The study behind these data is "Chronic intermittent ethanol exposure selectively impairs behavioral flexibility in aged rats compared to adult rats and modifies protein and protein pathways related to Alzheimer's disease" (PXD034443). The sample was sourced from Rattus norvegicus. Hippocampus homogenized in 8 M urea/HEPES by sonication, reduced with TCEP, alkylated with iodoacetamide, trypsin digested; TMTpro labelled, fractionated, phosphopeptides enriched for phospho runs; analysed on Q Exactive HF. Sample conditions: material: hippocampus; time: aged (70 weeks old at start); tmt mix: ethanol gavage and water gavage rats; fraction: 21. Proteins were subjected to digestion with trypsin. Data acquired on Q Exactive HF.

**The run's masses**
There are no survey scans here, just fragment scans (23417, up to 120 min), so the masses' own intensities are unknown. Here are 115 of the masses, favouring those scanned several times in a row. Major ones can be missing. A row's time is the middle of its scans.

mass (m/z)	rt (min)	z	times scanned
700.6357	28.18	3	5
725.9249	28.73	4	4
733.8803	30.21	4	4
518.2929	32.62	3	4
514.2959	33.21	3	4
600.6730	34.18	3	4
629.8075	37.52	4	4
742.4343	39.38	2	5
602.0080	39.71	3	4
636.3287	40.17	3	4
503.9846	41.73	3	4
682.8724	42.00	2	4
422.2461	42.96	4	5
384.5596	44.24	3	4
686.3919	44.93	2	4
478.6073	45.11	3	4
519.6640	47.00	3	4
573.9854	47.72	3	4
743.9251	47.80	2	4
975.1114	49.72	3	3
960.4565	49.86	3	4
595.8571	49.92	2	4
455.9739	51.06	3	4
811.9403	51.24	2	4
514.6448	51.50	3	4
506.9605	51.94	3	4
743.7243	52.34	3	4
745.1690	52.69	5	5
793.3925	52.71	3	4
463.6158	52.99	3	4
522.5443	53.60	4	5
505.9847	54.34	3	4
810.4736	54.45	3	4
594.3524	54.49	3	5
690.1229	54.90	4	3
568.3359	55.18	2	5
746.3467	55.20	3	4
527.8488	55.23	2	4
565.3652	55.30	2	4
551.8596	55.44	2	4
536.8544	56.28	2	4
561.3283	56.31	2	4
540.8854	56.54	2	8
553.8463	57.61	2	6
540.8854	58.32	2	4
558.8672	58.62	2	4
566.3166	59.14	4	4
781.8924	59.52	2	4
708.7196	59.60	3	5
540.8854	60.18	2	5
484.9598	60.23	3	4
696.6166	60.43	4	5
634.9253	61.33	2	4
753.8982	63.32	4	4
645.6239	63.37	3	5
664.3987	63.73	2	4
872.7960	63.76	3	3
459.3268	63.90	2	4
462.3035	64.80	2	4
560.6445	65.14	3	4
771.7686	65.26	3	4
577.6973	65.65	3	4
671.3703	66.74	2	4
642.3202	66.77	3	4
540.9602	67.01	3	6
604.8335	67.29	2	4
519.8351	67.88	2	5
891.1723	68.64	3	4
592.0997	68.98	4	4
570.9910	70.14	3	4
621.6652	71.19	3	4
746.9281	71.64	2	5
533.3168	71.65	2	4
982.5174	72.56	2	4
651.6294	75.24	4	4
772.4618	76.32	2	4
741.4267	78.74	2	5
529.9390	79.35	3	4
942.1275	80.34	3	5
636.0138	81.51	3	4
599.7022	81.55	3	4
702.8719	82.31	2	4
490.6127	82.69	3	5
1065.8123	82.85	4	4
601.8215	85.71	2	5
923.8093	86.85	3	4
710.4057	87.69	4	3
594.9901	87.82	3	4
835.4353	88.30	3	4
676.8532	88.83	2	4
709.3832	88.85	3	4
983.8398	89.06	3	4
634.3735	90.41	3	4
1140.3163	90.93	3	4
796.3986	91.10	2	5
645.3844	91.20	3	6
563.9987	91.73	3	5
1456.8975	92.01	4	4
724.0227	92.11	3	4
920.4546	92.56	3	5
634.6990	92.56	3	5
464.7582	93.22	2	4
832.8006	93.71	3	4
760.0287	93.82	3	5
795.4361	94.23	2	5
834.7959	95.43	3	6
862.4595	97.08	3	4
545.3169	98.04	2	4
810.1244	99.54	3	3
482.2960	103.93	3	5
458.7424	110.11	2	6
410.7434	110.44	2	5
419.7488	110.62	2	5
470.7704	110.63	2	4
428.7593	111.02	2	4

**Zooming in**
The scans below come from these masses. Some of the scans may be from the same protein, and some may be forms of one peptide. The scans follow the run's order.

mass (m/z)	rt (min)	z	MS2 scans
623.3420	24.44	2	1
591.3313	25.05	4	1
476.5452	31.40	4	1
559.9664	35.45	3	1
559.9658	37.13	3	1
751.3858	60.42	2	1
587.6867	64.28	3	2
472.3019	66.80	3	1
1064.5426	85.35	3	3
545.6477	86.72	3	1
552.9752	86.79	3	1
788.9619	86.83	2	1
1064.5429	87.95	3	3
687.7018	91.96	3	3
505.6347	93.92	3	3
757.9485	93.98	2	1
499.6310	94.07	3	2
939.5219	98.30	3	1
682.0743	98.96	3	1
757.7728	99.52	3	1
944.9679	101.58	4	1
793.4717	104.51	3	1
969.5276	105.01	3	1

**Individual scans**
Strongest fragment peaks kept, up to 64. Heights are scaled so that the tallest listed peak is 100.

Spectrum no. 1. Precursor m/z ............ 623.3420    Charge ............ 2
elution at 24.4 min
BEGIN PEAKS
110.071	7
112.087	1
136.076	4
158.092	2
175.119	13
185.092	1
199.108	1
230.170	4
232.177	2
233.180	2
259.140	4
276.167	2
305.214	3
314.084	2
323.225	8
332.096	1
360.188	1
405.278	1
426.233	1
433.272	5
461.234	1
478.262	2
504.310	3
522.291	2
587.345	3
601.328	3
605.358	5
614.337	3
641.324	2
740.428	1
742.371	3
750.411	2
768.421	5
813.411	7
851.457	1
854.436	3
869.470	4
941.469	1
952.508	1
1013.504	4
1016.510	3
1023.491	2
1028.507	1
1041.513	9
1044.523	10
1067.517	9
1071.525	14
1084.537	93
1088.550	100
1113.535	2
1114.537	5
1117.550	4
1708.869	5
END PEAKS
Sequence: (tmtpro)-QATYTTTR - 99%
Peaks accounted for: R-NH3 immonium at 112.087, Y immonium at 136.076, y(1)-NH3 at 158.092, y(1) at 175.119, y(2)-NH3 at 259.140, y(2) at 276.167, cleaved tag at 305.214, y(3)-NH3 at 360.188, a(1) at 405.278, b(1) at 433.272, y(4)-NH3 at 461.234, y(4) at 478.262, b(2) at 504.310, b(3)-H2O at 587.345, b(3) at 605.358, parent-H2O^2+ at 614.337, y(5) at 641.324, a(4) at 740.428, y(6) at 742.371, b(4)-H2O at 750.411, b(4) at 768.421, y(7) at 813.411, b(5)-H2O at 851.457, b(5) at 869.470, b(6)-H2O at 952.508

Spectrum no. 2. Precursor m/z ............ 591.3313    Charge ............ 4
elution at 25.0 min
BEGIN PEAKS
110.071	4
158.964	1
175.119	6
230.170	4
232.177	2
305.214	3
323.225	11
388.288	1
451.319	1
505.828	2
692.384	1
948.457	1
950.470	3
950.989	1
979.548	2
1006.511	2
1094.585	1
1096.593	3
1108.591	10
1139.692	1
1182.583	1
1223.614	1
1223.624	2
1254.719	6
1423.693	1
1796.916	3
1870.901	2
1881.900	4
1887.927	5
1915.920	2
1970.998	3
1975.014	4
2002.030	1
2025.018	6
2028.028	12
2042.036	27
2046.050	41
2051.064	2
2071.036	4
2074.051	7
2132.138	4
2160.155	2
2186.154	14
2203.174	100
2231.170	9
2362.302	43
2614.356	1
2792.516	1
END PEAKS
Sequence: (tmtpro)-TTK(tmtpro)AEDENEK(tmtpro)ER - 90%
Peaks accounted for: y(1) at 175.119, cleaved tag at 305.214, b(4)^2+ at 505.828, b(7)^2+ at 692.384, y(5) at 979.548, y(6) at 1108.591, b(5) at 1139.692, y(7) at 1223.614, b(6) at 1254.719, y(9) at 1423.693, parent at 2362.302

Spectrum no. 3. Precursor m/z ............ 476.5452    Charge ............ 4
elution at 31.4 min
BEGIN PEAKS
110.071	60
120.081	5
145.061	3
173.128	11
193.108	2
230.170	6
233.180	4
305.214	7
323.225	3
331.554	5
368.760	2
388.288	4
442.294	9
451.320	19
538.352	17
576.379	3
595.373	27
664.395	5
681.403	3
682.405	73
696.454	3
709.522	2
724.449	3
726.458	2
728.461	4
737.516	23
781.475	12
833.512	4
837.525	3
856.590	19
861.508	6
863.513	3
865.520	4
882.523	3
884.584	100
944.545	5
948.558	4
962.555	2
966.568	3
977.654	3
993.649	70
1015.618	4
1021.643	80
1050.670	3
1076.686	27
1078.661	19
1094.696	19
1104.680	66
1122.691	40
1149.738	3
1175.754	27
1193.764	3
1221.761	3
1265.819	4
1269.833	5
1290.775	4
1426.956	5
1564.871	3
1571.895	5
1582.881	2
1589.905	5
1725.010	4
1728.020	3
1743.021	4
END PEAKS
Sequence: (tmtpro)-K(tmtpro)FHTVSGSK(tmtpro) - 99%
Peaks accounted for: H immonium at 110.071, F immonium at 120.081, internal SG at 145.061, cleaved tag at 305.214, y(1) at 451.320, y(2) at 538.352, y(3) at 595.373, y(4)-H2O at 664.395, y(4) at 682.405, a(1) at 709.522, b(1) at 737.516, y(5) at 781.475, a(2) at 856.590, y(6) at 882.523, b(2) at 884.584, a(3) at 993.649, b(3) at 1021.643, a(4) at 1094.696, b(4)-H2O at 1104.680, b(4) at 1122.691, a(5) at 1193.764, b(5) at 1221.761, b(6)-H2O at 1290.775

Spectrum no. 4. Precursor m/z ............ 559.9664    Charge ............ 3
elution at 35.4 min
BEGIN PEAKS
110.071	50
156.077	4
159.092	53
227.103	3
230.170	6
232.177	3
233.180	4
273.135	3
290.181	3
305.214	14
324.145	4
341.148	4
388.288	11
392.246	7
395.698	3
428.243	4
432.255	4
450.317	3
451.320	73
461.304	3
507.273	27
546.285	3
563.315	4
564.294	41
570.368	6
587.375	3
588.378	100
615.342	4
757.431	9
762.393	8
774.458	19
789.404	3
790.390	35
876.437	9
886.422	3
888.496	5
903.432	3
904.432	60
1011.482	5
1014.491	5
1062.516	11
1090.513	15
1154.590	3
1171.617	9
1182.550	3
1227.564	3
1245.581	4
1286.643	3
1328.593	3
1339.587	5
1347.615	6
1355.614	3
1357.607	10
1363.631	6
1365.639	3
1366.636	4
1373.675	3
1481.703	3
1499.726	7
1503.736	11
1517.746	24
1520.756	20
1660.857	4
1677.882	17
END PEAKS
Sequence: (tmtpro)-SN(deam)GPENWHK(tmtpro) - 99%
Peaks accounted for: H immonium at 110.071, W immonium at 159.092, internal PE at 227.103, cleaved tag at 305.214, internal WH at 324.145, internal PEN at 341.148, b(1) at 392.246, y(1) at 451.320, b(2) at 507.273, b(3)-H2O at 546.285, b(3) at 564.294, y(2)-H2O at 570.368, y(2) at 588.378, y(3)-NH3 at 757.431, a(5) at 762.393, y(3) at 774.458, b(5) at 790.390, a(6) at 876.437, b(6)-H2O at 886.422, y(4) at 888.496, b(6) at 904.432, a(7) at 1062.516, b(7) at 1090.513, y(7)-NH3 at 1154.590, y(7) at 1171.617, b(8) at 1227.564, y(8) at 1286.643, parent at 1677.882

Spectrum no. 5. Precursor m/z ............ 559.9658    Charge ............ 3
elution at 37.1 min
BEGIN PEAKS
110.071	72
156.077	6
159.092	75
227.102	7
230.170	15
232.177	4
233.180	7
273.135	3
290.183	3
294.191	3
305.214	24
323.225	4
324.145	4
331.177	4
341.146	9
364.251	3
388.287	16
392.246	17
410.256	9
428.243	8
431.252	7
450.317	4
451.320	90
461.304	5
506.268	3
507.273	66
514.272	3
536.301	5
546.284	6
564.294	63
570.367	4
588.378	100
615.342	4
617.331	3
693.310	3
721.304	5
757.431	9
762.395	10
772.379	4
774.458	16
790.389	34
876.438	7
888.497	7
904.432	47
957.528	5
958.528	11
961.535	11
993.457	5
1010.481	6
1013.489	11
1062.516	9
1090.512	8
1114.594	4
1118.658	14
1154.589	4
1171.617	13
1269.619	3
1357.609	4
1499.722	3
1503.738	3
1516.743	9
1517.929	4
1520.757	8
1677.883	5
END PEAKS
The same precursor as scan 4, but 2 min later. Shared peaks include that scan's b(5), b(6), b(7), y(1), y(2), y(3), y(4) and y(7).
Sequence: (tmtpro)-SN(deam)GPENWHK(tmtpro) - 99%
Peaks accounted for: H immonium at 110.071, W immonium at 159.092, internal PE at 227.102, cleaved tag at 305.214, internal WH at 324.145, internal PEN at 341.146, a(1) at 364.251, b(1) at 392.246, y(1) at 451.320, b(2) at 507.273, a(3) at 536.301, b(3)-H2O at 546.284, b(3) at 564.294, y(2)-H2O at 570.367, y(2) at 588.378, y(3)-NH3 at 757.431, a(5) at 762.395, b(5)-H2O at 772.379, y(3) at 774.458, b(5) at 790.389, a(6) at 876.438, y(4) at 888.497, b(6) at 904.432, a(7) at 1062.516, b(7) at 1090.512, y(6) at 1114.594, y(7)-NH3 at 1154.589, y(7) at 1171.617, y(8)-NH3 at 1269.619, parent at 1677.883

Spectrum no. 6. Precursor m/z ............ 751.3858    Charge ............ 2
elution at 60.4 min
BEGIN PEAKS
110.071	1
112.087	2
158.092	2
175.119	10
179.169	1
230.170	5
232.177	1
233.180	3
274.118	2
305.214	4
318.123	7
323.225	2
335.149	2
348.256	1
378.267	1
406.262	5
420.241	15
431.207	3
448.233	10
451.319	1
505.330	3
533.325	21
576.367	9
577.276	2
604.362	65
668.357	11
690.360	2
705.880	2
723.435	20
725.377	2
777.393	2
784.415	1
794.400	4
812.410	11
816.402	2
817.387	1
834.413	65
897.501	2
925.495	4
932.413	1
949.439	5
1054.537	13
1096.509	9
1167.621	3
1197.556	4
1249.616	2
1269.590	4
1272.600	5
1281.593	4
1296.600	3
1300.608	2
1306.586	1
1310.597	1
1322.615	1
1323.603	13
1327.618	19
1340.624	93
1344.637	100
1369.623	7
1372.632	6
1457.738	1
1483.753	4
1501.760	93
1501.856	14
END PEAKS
Sequence: (tmtpro)-TFN(deam)GSIELC(cam)R - 99%
Peaks accounted for: R-NH3 immonium at 112.087, y(1)-NH3 at 158.092, y(1) at 175.119, cleaved tag at 305.214, y(2)-NH3 at 318.123, y(2) at 335.149, a(1) at 378.267, b(1) at 406.262, y(3)-NH3 at 431.207, y(3) at 448.233, y(4) at 577.276, b(3) at 668.357, y(5) at 690.360, b(4) at 725.377, y(6) at 777.393, a(5) at 784.415, b(5)-H2O at 794.400, b(5) at 812.410, y(7)-H2O at 816.402, y(7)-NH3 at 817.387, y(7) at 834.413, a(6) at 897.501, b(6) at 925.495, y(8)-NH3 at 932.413, y(8) at 949.439, b(7) at 1054.537, y(9) at 1096.509, b(8) at 1167.621, parent at 1501.760

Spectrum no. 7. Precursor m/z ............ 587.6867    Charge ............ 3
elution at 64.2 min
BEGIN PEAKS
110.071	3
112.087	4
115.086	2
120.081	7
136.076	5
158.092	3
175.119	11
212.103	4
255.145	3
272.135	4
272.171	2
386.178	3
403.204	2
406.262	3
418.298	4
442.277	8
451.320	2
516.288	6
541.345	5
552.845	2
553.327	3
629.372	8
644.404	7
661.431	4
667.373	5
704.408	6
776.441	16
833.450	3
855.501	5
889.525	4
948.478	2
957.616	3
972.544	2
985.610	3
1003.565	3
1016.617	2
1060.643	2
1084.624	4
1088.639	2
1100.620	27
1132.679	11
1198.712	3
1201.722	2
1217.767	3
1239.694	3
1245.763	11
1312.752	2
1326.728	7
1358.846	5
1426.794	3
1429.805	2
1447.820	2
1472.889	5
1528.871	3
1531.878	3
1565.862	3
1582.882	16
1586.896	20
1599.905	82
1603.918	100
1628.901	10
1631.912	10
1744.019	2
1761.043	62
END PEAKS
Sequence: (tmtpro)-LSRPNIFILNNR - 99%
Peaks accounted for: R-NH3 immonium at 112.087, F immonium at 120.081, y(1)-NH3 at 158.092, y(1) at 175.119, y(2)-NH3 at 272.135, y(3)-NH3 at 386.178, y(3) at 403.204, b(1) at 418.298, y(4) at 516.288, y(5) at 629.372, b(3)-NH3 at 644.404, b(3) at 661.431, y(6) at 776.441, b(5)-NH3 at 855.501, y(7) at 889.525, a(6) at 957.616, b(6) at 985.610, y(8) at 1003.565, y(9) at 1100.620, b(7) at 1132.679, a(8) at 1217.767, y(10)-NH3 at 1239.694, b(8) at 1245.763, y(11)-NH3 at 1326.728, b(9) at 1358.846, b(10) at 1472.889, parent at 1761.043

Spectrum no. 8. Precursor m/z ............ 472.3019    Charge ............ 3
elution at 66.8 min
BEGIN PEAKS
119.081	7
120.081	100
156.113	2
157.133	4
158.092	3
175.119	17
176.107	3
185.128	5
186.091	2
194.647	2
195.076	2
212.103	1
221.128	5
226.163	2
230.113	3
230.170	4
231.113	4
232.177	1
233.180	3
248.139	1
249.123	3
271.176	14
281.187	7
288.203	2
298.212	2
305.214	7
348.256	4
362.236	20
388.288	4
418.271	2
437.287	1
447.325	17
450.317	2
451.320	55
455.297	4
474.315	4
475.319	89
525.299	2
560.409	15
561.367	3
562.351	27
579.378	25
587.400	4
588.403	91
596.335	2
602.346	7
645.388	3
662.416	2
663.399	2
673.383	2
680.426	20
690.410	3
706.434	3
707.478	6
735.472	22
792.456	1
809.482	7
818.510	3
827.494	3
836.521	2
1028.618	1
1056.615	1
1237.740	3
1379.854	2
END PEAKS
Sequence: (tmtpro)-ILGFTQK(tmtpro) - 55%
Peaks accounted for: F immonium at 120.081, internal TQ-H2O at 212.103, internal FT-CO at 221.128, y(1)^2+ at 226.163, internal TQ at 230.113, internal FT-H2O at 231.113, internal FT at 249.123, cleaved tag at 305.214, y(1) at 451.320, a(3) at 560.409, y(2)-H2O at 561.367, y(2)-NH3 at 562.351, y(2) at 579.378, b(3) at 588.403, y(3)-H2O at 662.416, y(3)-NH3 at 663.399, y(3) at 680.426, a(4) at 707.478, b(4) at 735.472, y(4)-H2O at 809.482, b(5)-H2O at 818.510, y(4) at 827.494, b(5) at 836.521

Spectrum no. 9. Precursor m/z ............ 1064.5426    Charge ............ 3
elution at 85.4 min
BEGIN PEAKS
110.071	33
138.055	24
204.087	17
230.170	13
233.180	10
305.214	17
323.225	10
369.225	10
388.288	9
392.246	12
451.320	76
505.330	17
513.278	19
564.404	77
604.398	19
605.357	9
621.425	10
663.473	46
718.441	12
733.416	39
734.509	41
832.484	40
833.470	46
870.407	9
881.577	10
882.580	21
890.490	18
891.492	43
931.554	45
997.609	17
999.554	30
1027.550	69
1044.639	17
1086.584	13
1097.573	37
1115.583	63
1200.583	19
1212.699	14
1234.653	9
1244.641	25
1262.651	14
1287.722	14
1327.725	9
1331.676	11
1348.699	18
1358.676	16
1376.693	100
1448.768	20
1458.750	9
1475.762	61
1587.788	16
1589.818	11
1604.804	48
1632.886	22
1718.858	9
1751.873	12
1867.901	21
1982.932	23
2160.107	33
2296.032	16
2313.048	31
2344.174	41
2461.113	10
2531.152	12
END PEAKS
Sequence: (tmtpro)-SIVNN(deam)GHSFNVEFDDSQDFAVLK(tmtpro) - 99%
Peaks accounted for: H immonium at 110.071, cleaved tag at 305.214, b(1) at 392.246, y(1) at 451.320, b(2) at 505.330, y(2) at 564.404, b(3) at 604.398, y(3) at 663.473, b(4) at 718.441, y(4) at 734.509, b(5) at 833.470, y(5) at 881.577, b(6) at 890.490, a(7) at 999.554, b(7) at 1027.550, b(10)-NH3 at 1358.676

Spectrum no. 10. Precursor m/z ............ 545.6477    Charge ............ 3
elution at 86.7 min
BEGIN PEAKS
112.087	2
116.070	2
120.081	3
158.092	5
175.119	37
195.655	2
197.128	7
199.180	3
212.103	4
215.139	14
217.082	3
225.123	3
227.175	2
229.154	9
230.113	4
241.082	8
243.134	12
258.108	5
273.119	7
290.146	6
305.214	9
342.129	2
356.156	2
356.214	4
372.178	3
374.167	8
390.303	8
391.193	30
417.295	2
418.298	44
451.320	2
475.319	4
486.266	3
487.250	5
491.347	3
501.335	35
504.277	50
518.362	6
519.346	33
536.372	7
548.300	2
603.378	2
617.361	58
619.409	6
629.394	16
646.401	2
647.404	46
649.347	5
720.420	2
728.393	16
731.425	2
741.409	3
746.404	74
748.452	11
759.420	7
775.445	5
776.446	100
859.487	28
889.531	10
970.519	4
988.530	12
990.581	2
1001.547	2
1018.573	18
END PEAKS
Sequence: (tmtpro)-LTQELEILTDR - 99%
Peaks accounted for: R-NH3 immonium at 112.087, y(1)-NH3 at 158.092, y(1) at 175.119, internal LT-H2O at 197.128, internal IL-CO at 199.180, internal TQ-H2O at 212.103, internal LT at 215.139, internal TD at 217.082, internal EL-H2O at 225.123, internal IL at 227.175, internal TQ at 230.113, internal EL at 243.134, internal QE at 258.108, y(2)-NH3 at 273.119, y(2) at 290.146, cleaved tag at 305.214, internal ELE at 372.178, y(3)-NH3 at 374.167, a(1) at 390.303, y(3) at 391.193, b(1) at 418.298, y(4)-H2O at 486.266, y(4)-NH3 at 487.250, a(2) at 491.347, b(2)-H2O at 501.335, y(4) at 504.277, b(2) at 519.346, y(5) at 617.361, a(3) at 619.409, b(3)-H2O at 629.394, b(3) at 647.404, y(6)-H2O at 728.393, y(6) at 746.404, a(4) at 748.452, b(4)-NH3 at 759.420, b(4) at 776.446, y(7) at 859.487, b(5) at 889.531, y(8)-H2O at 970.519, y(8) at 988.530, a(6) at 990.581, b(6)-NH3 at 1001.547, b(6) at 1018.573

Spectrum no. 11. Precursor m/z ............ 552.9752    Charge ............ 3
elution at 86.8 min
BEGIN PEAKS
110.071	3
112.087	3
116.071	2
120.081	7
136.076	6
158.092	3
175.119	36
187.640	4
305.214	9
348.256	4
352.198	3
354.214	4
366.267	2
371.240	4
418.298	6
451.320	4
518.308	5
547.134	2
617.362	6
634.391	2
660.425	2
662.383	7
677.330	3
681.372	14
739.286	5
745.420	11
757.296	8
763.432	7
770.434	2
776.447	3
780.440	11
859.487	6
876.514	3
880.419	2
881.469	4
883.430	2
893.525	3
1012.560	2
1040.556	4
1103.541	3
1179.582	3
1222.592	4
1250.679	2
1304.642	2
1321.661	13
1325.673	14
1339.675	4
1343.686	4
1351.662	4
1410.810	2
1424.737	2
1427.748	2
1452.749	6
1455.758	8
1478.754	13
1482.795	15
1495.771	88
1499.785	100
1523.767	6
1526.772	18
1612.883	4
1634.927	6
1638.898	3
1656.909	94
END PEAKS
Sequence: not identified

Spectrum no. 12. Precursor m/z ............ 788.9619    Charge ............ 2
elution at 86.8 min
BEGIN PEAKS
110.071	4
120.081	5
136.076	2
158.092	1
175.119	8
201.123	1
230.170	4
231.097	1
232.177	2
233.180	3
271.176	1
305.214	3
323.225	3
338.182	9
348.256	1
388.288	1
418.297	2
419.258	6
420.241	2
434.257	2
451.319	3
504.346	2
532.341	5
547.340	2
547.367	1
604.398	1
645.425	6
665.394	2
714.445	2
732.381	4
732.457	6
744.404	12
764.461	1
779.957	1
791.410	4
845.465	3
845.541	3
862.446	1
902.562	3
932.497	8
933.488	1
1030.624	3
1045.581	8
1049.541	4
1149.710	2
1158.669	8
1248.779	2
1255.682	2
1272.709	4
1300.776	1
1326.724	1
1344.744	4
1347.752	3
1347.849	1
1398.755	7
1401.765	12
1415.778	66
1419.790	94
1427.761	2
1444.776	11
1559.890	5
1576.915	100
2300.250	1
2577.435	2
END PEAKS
Sequence: (tmtpro)-NLLSLGQQMLR - 99%
Peaks accounted for: y(1)-NH3 at 158.092, y(1) at 175.119, y(2)-NH3 at 271.176, cleaved tag at 305.214, y(5)^2+ at 338.182, b(1) at 419.258, a(2) at 504.346, b(2) at 532.341, b(3) at 645.425, b(4)-H2O at 714.445, y(6) at 732.381, b(4) at 732.457, parent-H2O^2+ at 779.957, y(7) at 845.465, b(5) at 845.541, b(6) at 902.562, y(8) at 932.497, b(7) at 1030.624, y(9) at 1045.581, b(8) at 1158.669, parent at 1576.915

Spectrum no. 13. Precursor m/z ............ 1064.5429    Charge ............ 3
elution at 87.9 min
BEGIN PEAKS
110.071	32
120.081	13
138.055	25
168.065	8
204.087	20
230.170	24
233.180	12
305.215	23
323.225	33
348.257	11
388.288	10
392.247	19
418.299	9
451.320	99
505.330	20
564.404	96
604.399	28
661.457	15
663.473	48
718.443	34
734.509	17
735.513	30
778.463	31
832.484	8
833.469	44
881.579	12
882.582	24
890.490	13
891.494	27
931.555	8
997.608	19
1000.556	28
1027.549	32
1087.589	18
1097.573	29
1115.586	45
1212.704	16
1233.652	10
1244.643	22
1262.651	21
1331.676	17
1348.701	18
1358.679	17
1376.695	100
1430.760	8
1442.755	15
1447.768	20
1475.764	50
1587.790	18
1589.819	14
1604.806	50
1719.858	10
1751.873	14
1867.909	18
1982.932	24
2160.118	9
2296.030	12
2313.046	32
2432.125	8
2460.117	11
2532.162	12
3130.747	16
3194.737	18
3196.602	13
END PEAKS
The same precursor as scan 9, but 3 min later. The peaks in common include that scan's b(5), b(6), b(7), y(1), y(2), y(3), y(4) and y(5).
Sequence: (tmtpro)-SIVNN(deam)GHSFNVEFDDSQDFAVLK(tmtpro) - 99%
Peaks accounted for: H immonium at 110.071, F immonium at 120.081, cleaved tag at 305.215, b(1) at 392.247, y(1) at 451.320, b(2) at 505.330, y(2) at 564.404, b(3) at 604.399, y(3) at 663.473, b(4) at 718.443, y(4) at 734.509, b(5) at 833.469, y(5) at 881.579, b(6) at 890.490, b(7) at 1027.549

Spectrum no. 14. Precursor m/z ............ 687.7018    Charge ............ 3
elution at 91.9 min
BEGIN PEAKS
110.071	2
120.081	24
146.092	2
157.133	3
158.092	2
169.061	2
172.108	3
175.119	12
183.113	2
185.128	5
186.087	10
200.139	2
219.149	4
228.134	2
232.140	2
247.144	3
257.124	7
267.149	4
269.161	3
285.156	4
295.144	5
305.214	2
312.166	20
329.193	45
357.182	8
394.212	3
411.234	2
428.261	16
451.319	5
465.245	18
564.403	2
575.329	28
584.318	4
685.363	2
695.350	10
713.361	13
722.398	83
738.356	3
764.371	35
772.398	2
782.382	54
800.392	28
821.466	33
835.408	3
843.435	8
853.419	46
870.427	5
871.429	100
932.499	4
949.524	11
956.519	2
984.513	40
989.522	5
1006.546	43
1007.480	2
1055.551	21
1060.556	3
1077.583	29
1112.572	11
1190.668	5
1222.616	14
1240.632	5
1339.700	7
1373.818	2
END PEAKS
Sequence: (tmtpro)-C(cam)FTSALAGQVFFVPGR - 99%
Peaks accounted for: F immonium at 120.081, internal AL-CO at 157.133, y(1)-NH3 at 158.092, y(1) at 175.119, internal AL at 185.128, internal GQ at 186.087, internal QV-CO at 200.139, internal VF-CO at 219.149, internal QV at 228.134, y(2) at 232.140, internal VF at 247.144, internal AGQ at 257.124, internal FF-CO at 267.149, internal GQV at 285.156, internal FF at 295.144, cleaved tag at 305.214, y(3)-NH3 at 312.166, y(3) at 329.193, internal VFF at 394.212, y(7)^2+ at 411.234, y(4) at 428.261, b(1) at 465.245, y(5) at 575.329, a(2) at 584.318, a(3) at 685.363, b(3)-H2O at 695.350, b(3) at 713.361, y(6) at 722.398, a(4) at 772.398, b(4)-H2O at 782.382, b(4) at 800.392, y(7) at 821.466, a(5) at 843.435, b(5)-H2O at 853.419, b(5) at 871.429, y(8)-NH3 at 932.499, y(8) at 949.524, a(6) at 956.519, b(6) at 984.513, y(9)-NH3 at 989.522, y(9) at 1006.546, b(7) at 1055.551, y(10)-NH3 at 1060.556, y(10) at 1077.583, b(8) at 1112.572, y(11) at 1190.668, b(9)-H2O at 1222.616, b(9) at 1240.632, b(10) at 1339.700

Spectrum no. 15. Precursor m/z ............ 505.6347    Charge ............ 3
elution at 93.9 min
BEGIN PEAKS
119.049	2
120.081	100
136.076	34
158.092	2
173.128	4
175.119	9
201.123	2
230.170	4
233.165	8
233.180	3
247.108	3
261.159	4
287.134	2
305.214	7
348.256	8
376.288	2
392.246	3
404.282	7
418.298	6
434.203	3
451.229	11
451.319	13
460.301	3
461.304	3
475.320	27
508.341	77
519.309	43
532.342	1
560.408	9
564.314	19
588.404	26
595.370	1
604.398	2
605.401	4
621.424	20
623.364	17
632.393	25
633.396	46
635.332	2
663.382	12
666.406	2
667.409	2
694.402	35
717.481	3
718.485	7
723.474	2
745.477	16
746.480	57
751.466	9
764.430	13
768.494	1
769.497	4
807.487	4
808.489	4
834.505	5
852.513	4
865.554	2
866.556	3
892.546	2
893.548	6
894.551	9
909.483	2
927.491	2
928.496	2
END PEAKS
Sequence: (tmtpro)-LGIYTVLFER - 99%
Peaks accounted for: F immonium at 120.081, Y immonium at 136.076, y(1)-NH3 at 158.092, y(1) at 175.119, y(2)-NH3 at 287.134, cleaved tag at 305.214, b(1) at 418.298, y(3)-NH3 at 434.203, y(3) at 451.229, b(2) at 475.320, a(3) at 560.408, y(4) at 564.314, b(3) at 588.404, y(5) at 663.382, a(4) at 723.474, b(4) at 751.466, y(6) at 764.430, b(5)-H2O at 834.505, b(5) at 852.513, y(7)-H2O at 909.483, y(7) at 927.491
Probable co-eluting peptide: (tmtpro)-VDLLFLGK(tmtpro) [z=3] - y(1) at 451.319, y(2) at 508.341, b(2) at 519.309, y(3) at 621.424, b(3) at 632.393, b(4) at 745.477, y(4) at 768.494, b(5) at 892.546

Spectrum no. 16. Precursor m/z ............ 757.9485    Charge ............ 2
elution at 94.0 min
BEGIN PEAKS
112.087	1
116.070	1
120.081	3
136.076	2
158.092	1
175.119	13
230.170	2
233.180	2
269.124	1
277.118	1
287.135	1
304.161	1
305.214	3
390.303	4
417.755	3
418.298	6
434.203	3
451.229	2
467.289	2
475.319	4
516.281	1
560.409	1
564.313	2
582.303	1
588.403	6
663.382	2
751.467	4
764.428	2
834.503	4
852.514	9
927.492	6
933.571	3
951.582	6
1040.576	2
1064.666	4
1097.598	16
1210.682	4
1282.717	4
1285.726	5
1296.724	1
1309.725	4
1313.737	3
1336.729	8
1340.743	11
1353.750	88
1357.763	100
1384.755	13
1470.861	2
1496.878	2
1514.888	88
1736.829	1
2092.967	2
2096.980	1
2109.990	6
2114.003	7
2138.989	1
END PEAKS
Same neutral mass as scan 15, at another charge and at about the same time. Shared peaks include scan 15's b(4), b(5), y(1), y(3), y(4), y(5), y(6) and y(7).
Sequence: (tmtpro)-LGIYTVLFER - 99%
Peaks accounted for: R-NH3 immonium at 112.087, F immonium at 120.081, Y immonium at 136.076, y(1)-NH3 at 158.092, y(1) at 175.119, y(2)-NH3 at 287.135, y(2) at 304.161, cleaved tag at 305.214, a(1) at 390.303, b(1) at 418.298, y(3)-NH3 at 434.203, y(3) at 451.229, b(2) at 475.319, a(3) at 560.409, y(4) at 564.313, b(3) at 588.403, y(5) at 663.382, b(4) at 751.467, y(6) at 764.428, b(5)-H2O at 834.503, b(5) at 852.514, y(7) at 927.492, b(6)-H2O at 933.571, b(6) at 951.582, y(8) at 1040.576, b(7) at 1064.666, y(9) at 1097.598, parent at 1514.888

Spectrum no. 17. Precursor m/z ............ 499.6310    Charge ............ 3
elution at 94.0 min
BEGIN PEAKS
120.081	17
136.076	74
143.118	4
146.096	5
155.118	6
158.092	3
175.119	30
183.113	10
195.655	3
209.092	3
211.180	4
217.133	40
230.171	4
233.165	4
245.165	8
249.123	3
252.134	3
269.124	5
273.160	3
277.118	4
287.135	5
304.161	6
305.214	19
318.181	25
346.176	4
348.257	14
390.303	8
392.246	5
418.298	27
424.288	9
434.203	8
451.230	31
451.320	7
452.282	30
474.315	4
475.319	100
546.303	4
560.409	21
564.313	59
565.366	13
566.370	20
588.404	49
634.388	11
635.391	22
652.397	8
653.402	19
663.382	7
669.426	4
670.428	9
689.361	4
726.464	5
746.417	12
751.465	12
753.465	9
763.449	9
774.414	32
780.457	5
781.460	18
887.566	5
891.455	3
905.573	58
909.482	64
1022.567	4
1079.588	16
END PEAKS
Relative to scan 15, this peptide measures about 18.01 Da lighter. Shared peaks include that scan's b(1), b(2), b(3), b(4), y(1), y(3), y(4) and y(5). Shifted by that mass: scan 15's y(6) to 746.417, y(7) to 909.482.
Sequence: (tmtpro)-LGIYT(-h2o)VLFER - 90%
Peaks accounted for: F immonium at 120.081, Y immonium at 136.076, internal T(-h2o)V-CO at 155.118, y(1)-NH3 at 158.092, y(1) at 175.119, internal T(-h2o)V at 183.113, internal FE-CO at 249.123, internal FE at 277.118, y(2)-NH3 at 287.135, y(2) at 304.161, cleaved tag at 305.214, internal YT(-h2o)V at 346.176, a(1) at 390.303, b(1) at 418.298, y(3)-NH3 at 434.203, y(3) at 451.230, b(2) at 475.319, y(4)-H2O at 546.303, a(3) at 560.409, y(4) at 564.313, b(3) at 588.404, y(5) at 663.382, y(6) at 746.417, b(4) at 751.465, y(7) at 909.482, y(8) at 1022.567, y(9) at 1079.588

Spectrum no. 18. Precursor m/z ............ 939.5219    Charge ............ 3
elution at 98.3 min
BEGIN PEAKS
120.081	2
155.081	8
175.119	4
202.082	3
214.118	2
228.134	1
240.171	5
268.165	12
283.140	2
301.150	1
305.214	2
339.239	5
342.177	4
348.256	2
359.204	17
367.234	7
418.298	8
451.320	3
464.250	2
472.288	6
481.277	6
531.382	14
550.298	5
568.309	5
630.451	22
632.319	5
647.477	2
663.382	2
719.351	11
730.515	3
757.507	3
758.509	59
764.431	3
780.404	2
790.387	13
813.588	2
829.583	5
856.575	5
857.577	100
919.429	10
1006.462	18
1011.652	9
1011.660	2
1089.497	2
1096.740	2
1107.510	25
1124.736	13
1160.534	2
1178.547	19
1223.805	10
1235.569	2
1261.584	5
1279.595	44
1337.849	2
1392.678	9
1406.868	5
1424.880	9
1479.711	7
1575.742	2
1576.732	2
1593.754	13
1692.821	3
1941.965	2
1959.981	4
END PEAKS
Sequence: (tmtpro)-LLVQVPGLVNSITATSEASC(cam)LPSR - 99%
Peaks accounted for: internal PG at 155.081, y(1) at 175.119, internal NS at 202.082, internal VN at 214.118, y(4)-NH3^2+ at 228.134, internal PGL at 268.165, internal VNS-H2O at 283.140, internal VNS at 301.150, cleaved tag at 305.214, y(3)-NH3 at 342.177, y(3) at 359.204, internal VPGL at 367.234, b(1) at 418.298, y(4) at 472.288, internal PGLVN at 481.277, b(2) at 531.382, internal PGLVNS at 568.309, b(3) at 630.451, y(5) at 632.319, y(6) at 719.351, a(4) at 730.515, b(4) at 758.509, y(7) at 790.387, a(5) at 829.583, b(5) at 857.577, y(8) at 919.429, y(9) at 1006.462, b(7) at 1011.652, y(10)-H2O at 1089.497, a(8) at 1096.740, y(10) at 1107.510, b(8) at 1124.736, y(11)-H2O at 1160.534, y(11) at 1178.547, b(9) at 1223.805, y(12)-H2O at 1261.584, y(12) at 1279.595, b(10) at 1337.849, y(13) at 1392.678, b(11)-H2O at 1406.868, b(11) at 1424.880, y(14) at 1479.711, y(15)-H2O at 1575.742, y(15)-NH3 at 1576.732, y(15) at 1593.754, y(16) at 1692.821, y(19)-H2O at 1941.965, y(19) at 1959.981

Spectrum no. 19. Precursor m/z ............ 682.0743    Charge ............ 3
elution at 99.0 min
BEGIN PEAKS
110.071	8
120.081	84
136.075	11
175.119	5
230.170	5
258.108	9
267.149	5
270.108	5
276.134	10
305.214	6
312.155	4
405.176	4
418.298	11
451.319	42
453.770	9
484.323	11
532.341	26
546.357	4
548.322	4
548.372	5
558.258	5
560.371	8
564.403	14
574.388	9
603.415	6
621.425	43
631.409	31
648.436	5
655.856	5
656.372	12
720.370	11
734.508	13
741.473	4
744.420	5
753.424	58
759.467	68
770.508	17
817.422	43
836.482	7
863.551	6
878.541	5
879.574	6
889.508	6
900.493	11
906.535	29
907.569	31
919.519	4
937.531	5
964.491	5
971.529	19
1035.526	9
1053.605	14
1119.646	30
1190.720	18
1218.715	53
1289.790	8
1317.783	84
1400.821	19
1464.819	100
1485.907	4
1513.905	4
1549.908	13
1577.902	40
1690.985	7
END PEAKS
Sequence: (tmtpro)-LNVQFFQELGLK(tmtpro) - 99%
Peaks accounted for: F immonium at 120.081, cleaved tag at 305.214, internal FQE at 405.176, b(1) at 418.298, y(1) at 451.319, b(2) at 532.341, y(2) at 564.403, a(3) at 603.415, y(3) at 621.425, b(3) at 631.409, y(4) at 734.508, b(4) at 759.467, y(5) at 863.551, a(5) at 878.541, b(5)-NH3 at 889.508, b(5) at 906.535, b(6) at 1053.605

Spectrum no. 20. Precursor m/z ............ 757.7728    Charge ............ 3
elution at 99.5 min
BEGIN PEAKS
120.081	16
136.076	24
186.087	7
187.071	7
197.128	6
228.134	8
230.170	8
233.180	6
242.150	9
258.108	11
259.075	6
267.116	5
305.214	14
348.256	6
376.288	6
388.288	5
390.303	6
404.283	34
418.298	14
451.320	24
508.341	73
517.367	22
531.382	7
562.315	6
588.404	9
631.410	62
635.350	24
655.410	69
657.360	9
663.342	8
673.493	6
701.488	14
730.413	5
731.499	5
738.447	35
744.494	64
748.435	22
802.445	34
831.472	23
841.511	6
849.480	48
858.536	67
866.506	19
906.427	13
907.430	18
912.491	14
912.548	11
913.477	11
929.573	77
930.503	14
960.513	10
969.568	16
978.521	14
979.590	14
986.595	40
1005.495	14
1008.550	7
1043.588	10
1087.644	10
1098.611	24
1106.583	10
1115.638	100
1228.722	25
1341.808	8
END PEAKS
Sequence: (tmtpro)-VLNLNAGEILQM(ox)FGK(tmtpro) - 99%
Peaks accounted for: F immonium at 120.081, internal NA at 186.087, internal GE at 187.071, internal LN at 228.134, internal LQ at 242.150, internal AGE at 258.108, cleaved tag at 305.214, a(1) at 376.288, b(1) at 404.283, y(1) at 451.320, y(2) at 508.341, b(2) at 517.367, b(3) at 631.410, y(3) at 655.410, y(4)-CH4SO at 738.447, b(4) at 744.494, y(4) at 802.445, b(5)-NH3 at 841.511, b(5) at 858.536, y(5)-CH4SO at 866.506, b(6)-NH3 at 912.548, y(5)-NH3 at 913.477, b(6) at 929.573, y(5) at 930.503, b(7)-NH3 at 969.568, y(6)-CH4SO at 979.590, b(7) at 986.595, y(6) at 1043.588, a(8) at 1087.644, b(8)-NH3 at 1098.611, b(8) at 1115.638, b(9) at 1228.722, b(10) at 1341.808

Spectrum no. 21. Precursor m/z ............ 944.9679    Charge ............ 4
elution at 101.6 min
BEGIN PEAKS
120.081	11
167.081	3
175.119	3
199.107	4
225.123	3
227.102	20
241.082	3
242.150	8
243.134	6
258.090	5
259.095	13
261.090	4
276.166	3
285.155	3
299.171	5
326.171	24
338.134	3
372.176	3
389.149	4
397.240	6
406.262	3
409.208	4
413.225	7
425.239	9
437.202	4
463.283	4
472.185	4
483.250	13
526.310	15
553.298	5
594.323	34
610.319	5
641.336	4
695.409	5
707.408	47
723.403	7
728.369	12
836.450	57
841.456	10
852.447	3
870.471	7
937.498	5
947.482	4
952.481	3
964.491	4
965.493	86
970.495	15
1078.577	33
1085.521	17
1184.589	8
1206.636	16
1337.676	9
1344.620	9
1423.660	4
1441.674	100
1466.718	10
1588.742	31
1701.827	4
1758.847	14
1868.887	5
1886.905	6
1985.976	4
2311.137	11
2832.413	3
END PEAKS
Sequence: (tmtpro)-TGMLEELQMEPEVVQGLFPC(cam)VDELSDIHTR - 99%
Peaks accounted for: F immonium at 120.081, y(1) at 175.119, internal EP-CO at 199.107, internal LE-H2O at 225.123, internal EP at 227.102, internal EE-H2O at 241.082, internal LQ at 242.150, internal LE at 243.134, internal PC(cam) at 258.090, internal EE at 259.095, internal ME at 261.090, y(2) at 276.166, internal VQG at 285.155, internal QGL at 299.171, internal PEV at 326.171, internal LEE at 372.176, internal QME at 389.149, b(1) at 406.262, y(3) at 413.225, internal PEVV at 425.239, b(2) at 463.283, internal PC(cam)VD at 472.185, y(4) at 526.310, internal PEVVQ at 553.298, b(3) at 594.323, internal PEVVQG at 610.319, y(5) at 641.336, b(4) at 707.408, y(6) at 728.369, b(5) at 836.450, y(7) at 841.456, a(6) at 937.498, b(6)-H2O at 947.482, y(8)-H2O at 952.481, b(6) at 965.493, y(8) at 970.495, b(7) at 1078.577, y(9) at 1085.521, y(10) at 1184.589, b(8) at 1206.636, b(9) at 1337.676, y(11) at 1344.620, y(12)-H2O at 1423.660, y(12) at 1441.674, b(10) at 1466.718, y(13) at 1588.742, y(14) at 1701.827, y(15) at 1758.847, y(16)-H2O at 1868.887, y(16) at 1886.905, y(17) at 1985.976, y(20) at 2311.137

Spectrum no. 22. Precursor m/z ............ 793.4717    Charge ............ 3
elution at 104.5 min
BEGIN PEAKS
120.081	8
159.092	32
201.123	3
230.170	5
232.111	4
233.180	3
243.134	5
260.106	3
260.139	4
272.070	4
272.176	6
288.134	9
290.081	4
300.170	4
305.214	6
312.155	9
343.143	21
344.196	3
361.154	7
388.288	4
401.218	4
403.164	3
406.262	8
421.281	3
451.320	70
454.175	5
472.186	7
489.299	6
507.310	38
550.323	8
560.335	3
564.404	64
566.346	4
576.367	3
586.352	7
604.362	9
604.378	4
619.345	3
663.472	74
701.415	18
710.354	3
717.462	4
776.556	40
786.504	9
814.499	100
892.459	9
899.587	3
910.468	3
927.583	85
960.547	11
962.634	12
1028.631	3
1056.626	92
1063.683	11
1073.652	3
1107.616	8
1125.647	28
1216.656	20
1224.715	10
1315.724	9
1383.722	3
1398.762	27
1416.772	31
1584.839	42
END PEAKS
Sequence: (tmtpro)-TTPPLLEC(cam)VTWIVLK(tmtpro) - 99%
Peaks accounted for: W immonium at 159.092, internal VT at 201.123, internal C(cam)V-CO at 232.111, internal LE at 243.134, internal C(cam)V at 260.106, internal TW-CO at 260.139, internal EC(cam)-H2O at 272.070, internal WI-CO at 272.176, internal TW at 288.134, internal EC(cam) at 290.081, internal WI at 300.170, cleaved tag at 305.214, internal C(cam)VT-H2O at 343.143, internal C(cam)VT at 361.154, internal TWI at 401.218, internal LEC(cam) at 403.164, b(1) at 406.262, internal PPLL at 421.281, y(1) at 451.320, b(2)-H2O at 489.299, b(2) at 507.310, internal PPLLE at 550.323, y(2) at 564.404, a(3) at 576.367, b(3)-H2O at 586.352, b(3) at 604.362, y(3) at 663.472, b(4) at 701.415, internal PPLLEC(cam) at 710.354, y(4) at 776.556, a(5) at 786.504, b(5) at 814.499, a(6) at 899.587, b(6) at 927.583, y(5) at 962.634, a(7) at 1028.631, b(7) at 1056.626, y(6) at 1063.683, b(8) at 1216.656, b(9) at 1315.724, b(10)-H2O at 1398.762, b(10) at 1416.772, b(11)-H2O at 1584.839

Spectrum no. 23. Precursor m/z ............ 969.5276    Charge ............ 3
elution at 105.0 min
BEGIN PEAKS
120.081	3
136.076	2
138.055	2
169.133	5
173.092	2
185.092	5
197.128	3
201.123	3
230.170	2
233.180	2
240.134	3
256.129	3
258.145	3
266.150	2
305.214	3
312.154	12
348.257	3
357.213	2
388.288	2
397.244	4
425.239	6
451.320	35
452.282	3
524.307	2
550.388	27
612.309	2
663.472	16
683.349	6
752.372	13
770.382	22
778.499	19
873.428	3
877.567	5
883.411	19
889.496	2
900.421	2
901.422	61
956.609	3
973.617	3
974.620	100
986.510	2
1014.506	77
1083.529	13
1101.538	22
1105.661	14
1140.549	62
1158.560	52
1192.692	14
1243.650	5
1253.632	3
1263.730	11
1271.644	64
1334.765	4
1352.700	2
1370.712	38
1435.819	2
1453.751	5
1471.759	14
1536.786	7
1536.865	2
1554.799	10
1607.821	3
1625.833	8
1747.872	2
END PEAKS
Sequence: (tmtpro)-FC(cam)ASMISGLVTTAASMPVDIVK(tmtpro) - 99%
Peaks accounted for: F immonium at 120.081, internal PV-CO at 169.133, internal TA at 173.092, internal PV at 197.128, internal IS at 201.123, internal ISG-H2O at 240.134, internal ISG at 258.145, cleaved tag at 305.214, internal PVD at 312.154, internal SGLV at 357.213, internal PVDI at 425.239, y(1) at 451.320, b(1) at 452.282, internal PVDIV at 524.307, y(2) at 550.388, b(2) at 612.309, y(3) at 663.472, b(3) at 683.349, b(4)-H2O at 752.372, b(4) at 770.382, y(4) at 778.499, a(5) at 873.428, y(5) at 877.567, b(5)-H2O at 883.411, b(5) at 901.422, y(6)-H2O at 956.609, y(6) at 974.620, a(6) at 986.510, b(6) at 1014.506, b(7)-H2O at 1083.529, b(7) at 1101.538, y(7) at 1105.661, b(8)-H2O at 1140.549, b(8) at 1158.560, y(8) at 1192.692, a(9) at 1243.650, b(9)-H2O at 1253.632, y(9) at 1263.730, b(9) at 1271.644, y(10) at 1334.765, b(10)-H2O at 1352.700, b(10) at 1370.712, y(11) at 1435.819, b(11)-H2O at 1453.751, b(11) at 1471.759, y(12) at 1536.865, b(12)-H2O at 1554.799, b(13)-H2O at 1625.833

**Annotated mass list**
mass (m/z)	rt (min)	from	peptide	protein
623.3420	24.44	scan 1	(tmtpro)-QATYTTTR	Slc25a11
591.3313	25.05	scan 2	(tmtpro)-TTK(tmtpro)AEDENEK(tmtpro)ER	Ecpas
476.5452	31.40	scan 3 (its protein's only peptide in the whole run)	(tmtpro)-K(tmtpro)FHTVSGSK(tmtpro)	Hnrnpab (rests on one peptide)
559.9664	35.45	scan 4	(tmtpro)-SN(deam)GPENWHK(tmtpro)	Ca2
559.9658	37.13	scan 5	(tmtpro)-SN(deam)GPENWHK(tmtpro)	Ca2
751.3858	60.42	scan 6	(tmtpro)-TFN(deam)GSIELC(cam)R	Arhgef2
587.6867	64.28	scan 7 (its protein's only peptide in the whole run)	(tmtpro)-LSRPNIFILNNR	Mfn2 (rests on one peptide)
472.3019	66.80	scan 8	(tmtpro)-ILGFTQK(tmtpro) (uncertain)	-
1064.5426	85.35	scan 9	(tmtpro)-SIVNN(deam)GHSFNVEFDDSQDFAVLK(tmtpro)	Ca2
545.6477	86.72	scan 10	(tmtpro)-LTQELEILTDR	Gucy1b1
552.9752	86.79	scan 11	unknown	-
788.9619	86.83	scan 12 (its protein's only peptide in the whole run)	(tmtpro)-NLLSLGQQMLR	Slc7a1 (rests on one peptide)
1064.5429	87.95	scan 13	(tmtpro)-SIVNN(deam)GHSFNVEFDDSQDFAVLK(tmtpro)	Ca2
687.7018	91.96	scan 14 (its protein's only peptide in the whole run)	(tmtpro)-C(cam)FTSALAGQVFFVPGR	Hapln2 (rests on one peptide)
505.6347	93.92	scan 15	(tmtpro)-LGIYTVLFER	Slc25a11
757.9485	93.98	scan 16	(tmtpro)-LGIYTVLFER	Slc25a11
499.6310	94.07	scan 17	(tmtpro)-LGIYT(-h2o)VLFER	Slc25a11
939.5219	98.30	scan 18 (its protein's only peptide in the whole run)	(tmtpro)-LLVQVPGLVNSITATSEASC(cam)LPSR	Cstpp1 (rests on one peptide)
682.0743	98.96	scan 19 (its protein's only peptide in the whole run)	(tmtpro)-LNVQFFQELGLK(tmtpro)	Mterf2 (rests on one peptide)
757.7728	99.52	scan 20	(tmtpro)-VLNLNAGEILQM(ox)FGK(tmtpro)	Gucy1b1
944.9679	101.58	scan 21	(tmtpro)-TGMLEELQMEPEVVQGLFPC(cam)VDELSDIHTR	Arhgef2
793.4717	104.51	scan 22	(tmtpro)-TTPPLLEC(cam)VTWIVLK(tmtpro)	Ca2
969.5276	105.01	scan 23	(tmtpro)-FC(cam)ASMISGLVTTAASMPVDIVK(tmtpro)	a variant or close relative of Slc25a11

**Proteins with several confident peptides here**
- Scans 1, 15, 16, 17 and 23: 3 peptides of Mitochondrial 2-oxoglutarate/malate carrier protein (Slc25a11, P97700) or of its close relatives.
- Scans 4, 5, 9, 13 and 22: 3 peptides of Carbonic anhydrase 2 (Ca2, P27139). These scans cover residues 10-18, 58-80 and 198-212 of its 260 residues.
- Scans 6 and 21: 2 peptides of Rho guanine nucleotide exchange factor 2 (Arhgef2, Q5FVC2). These scans cover residues 264-293 and 706-715 of its 985 residues.
- Scans 10 and 20: 2 peptides of Guanylate cyclase soluble subunit beta-1 (Gucy1b1, P20595). These scans cover residues 58-72 and 365-375 of its 619 residues.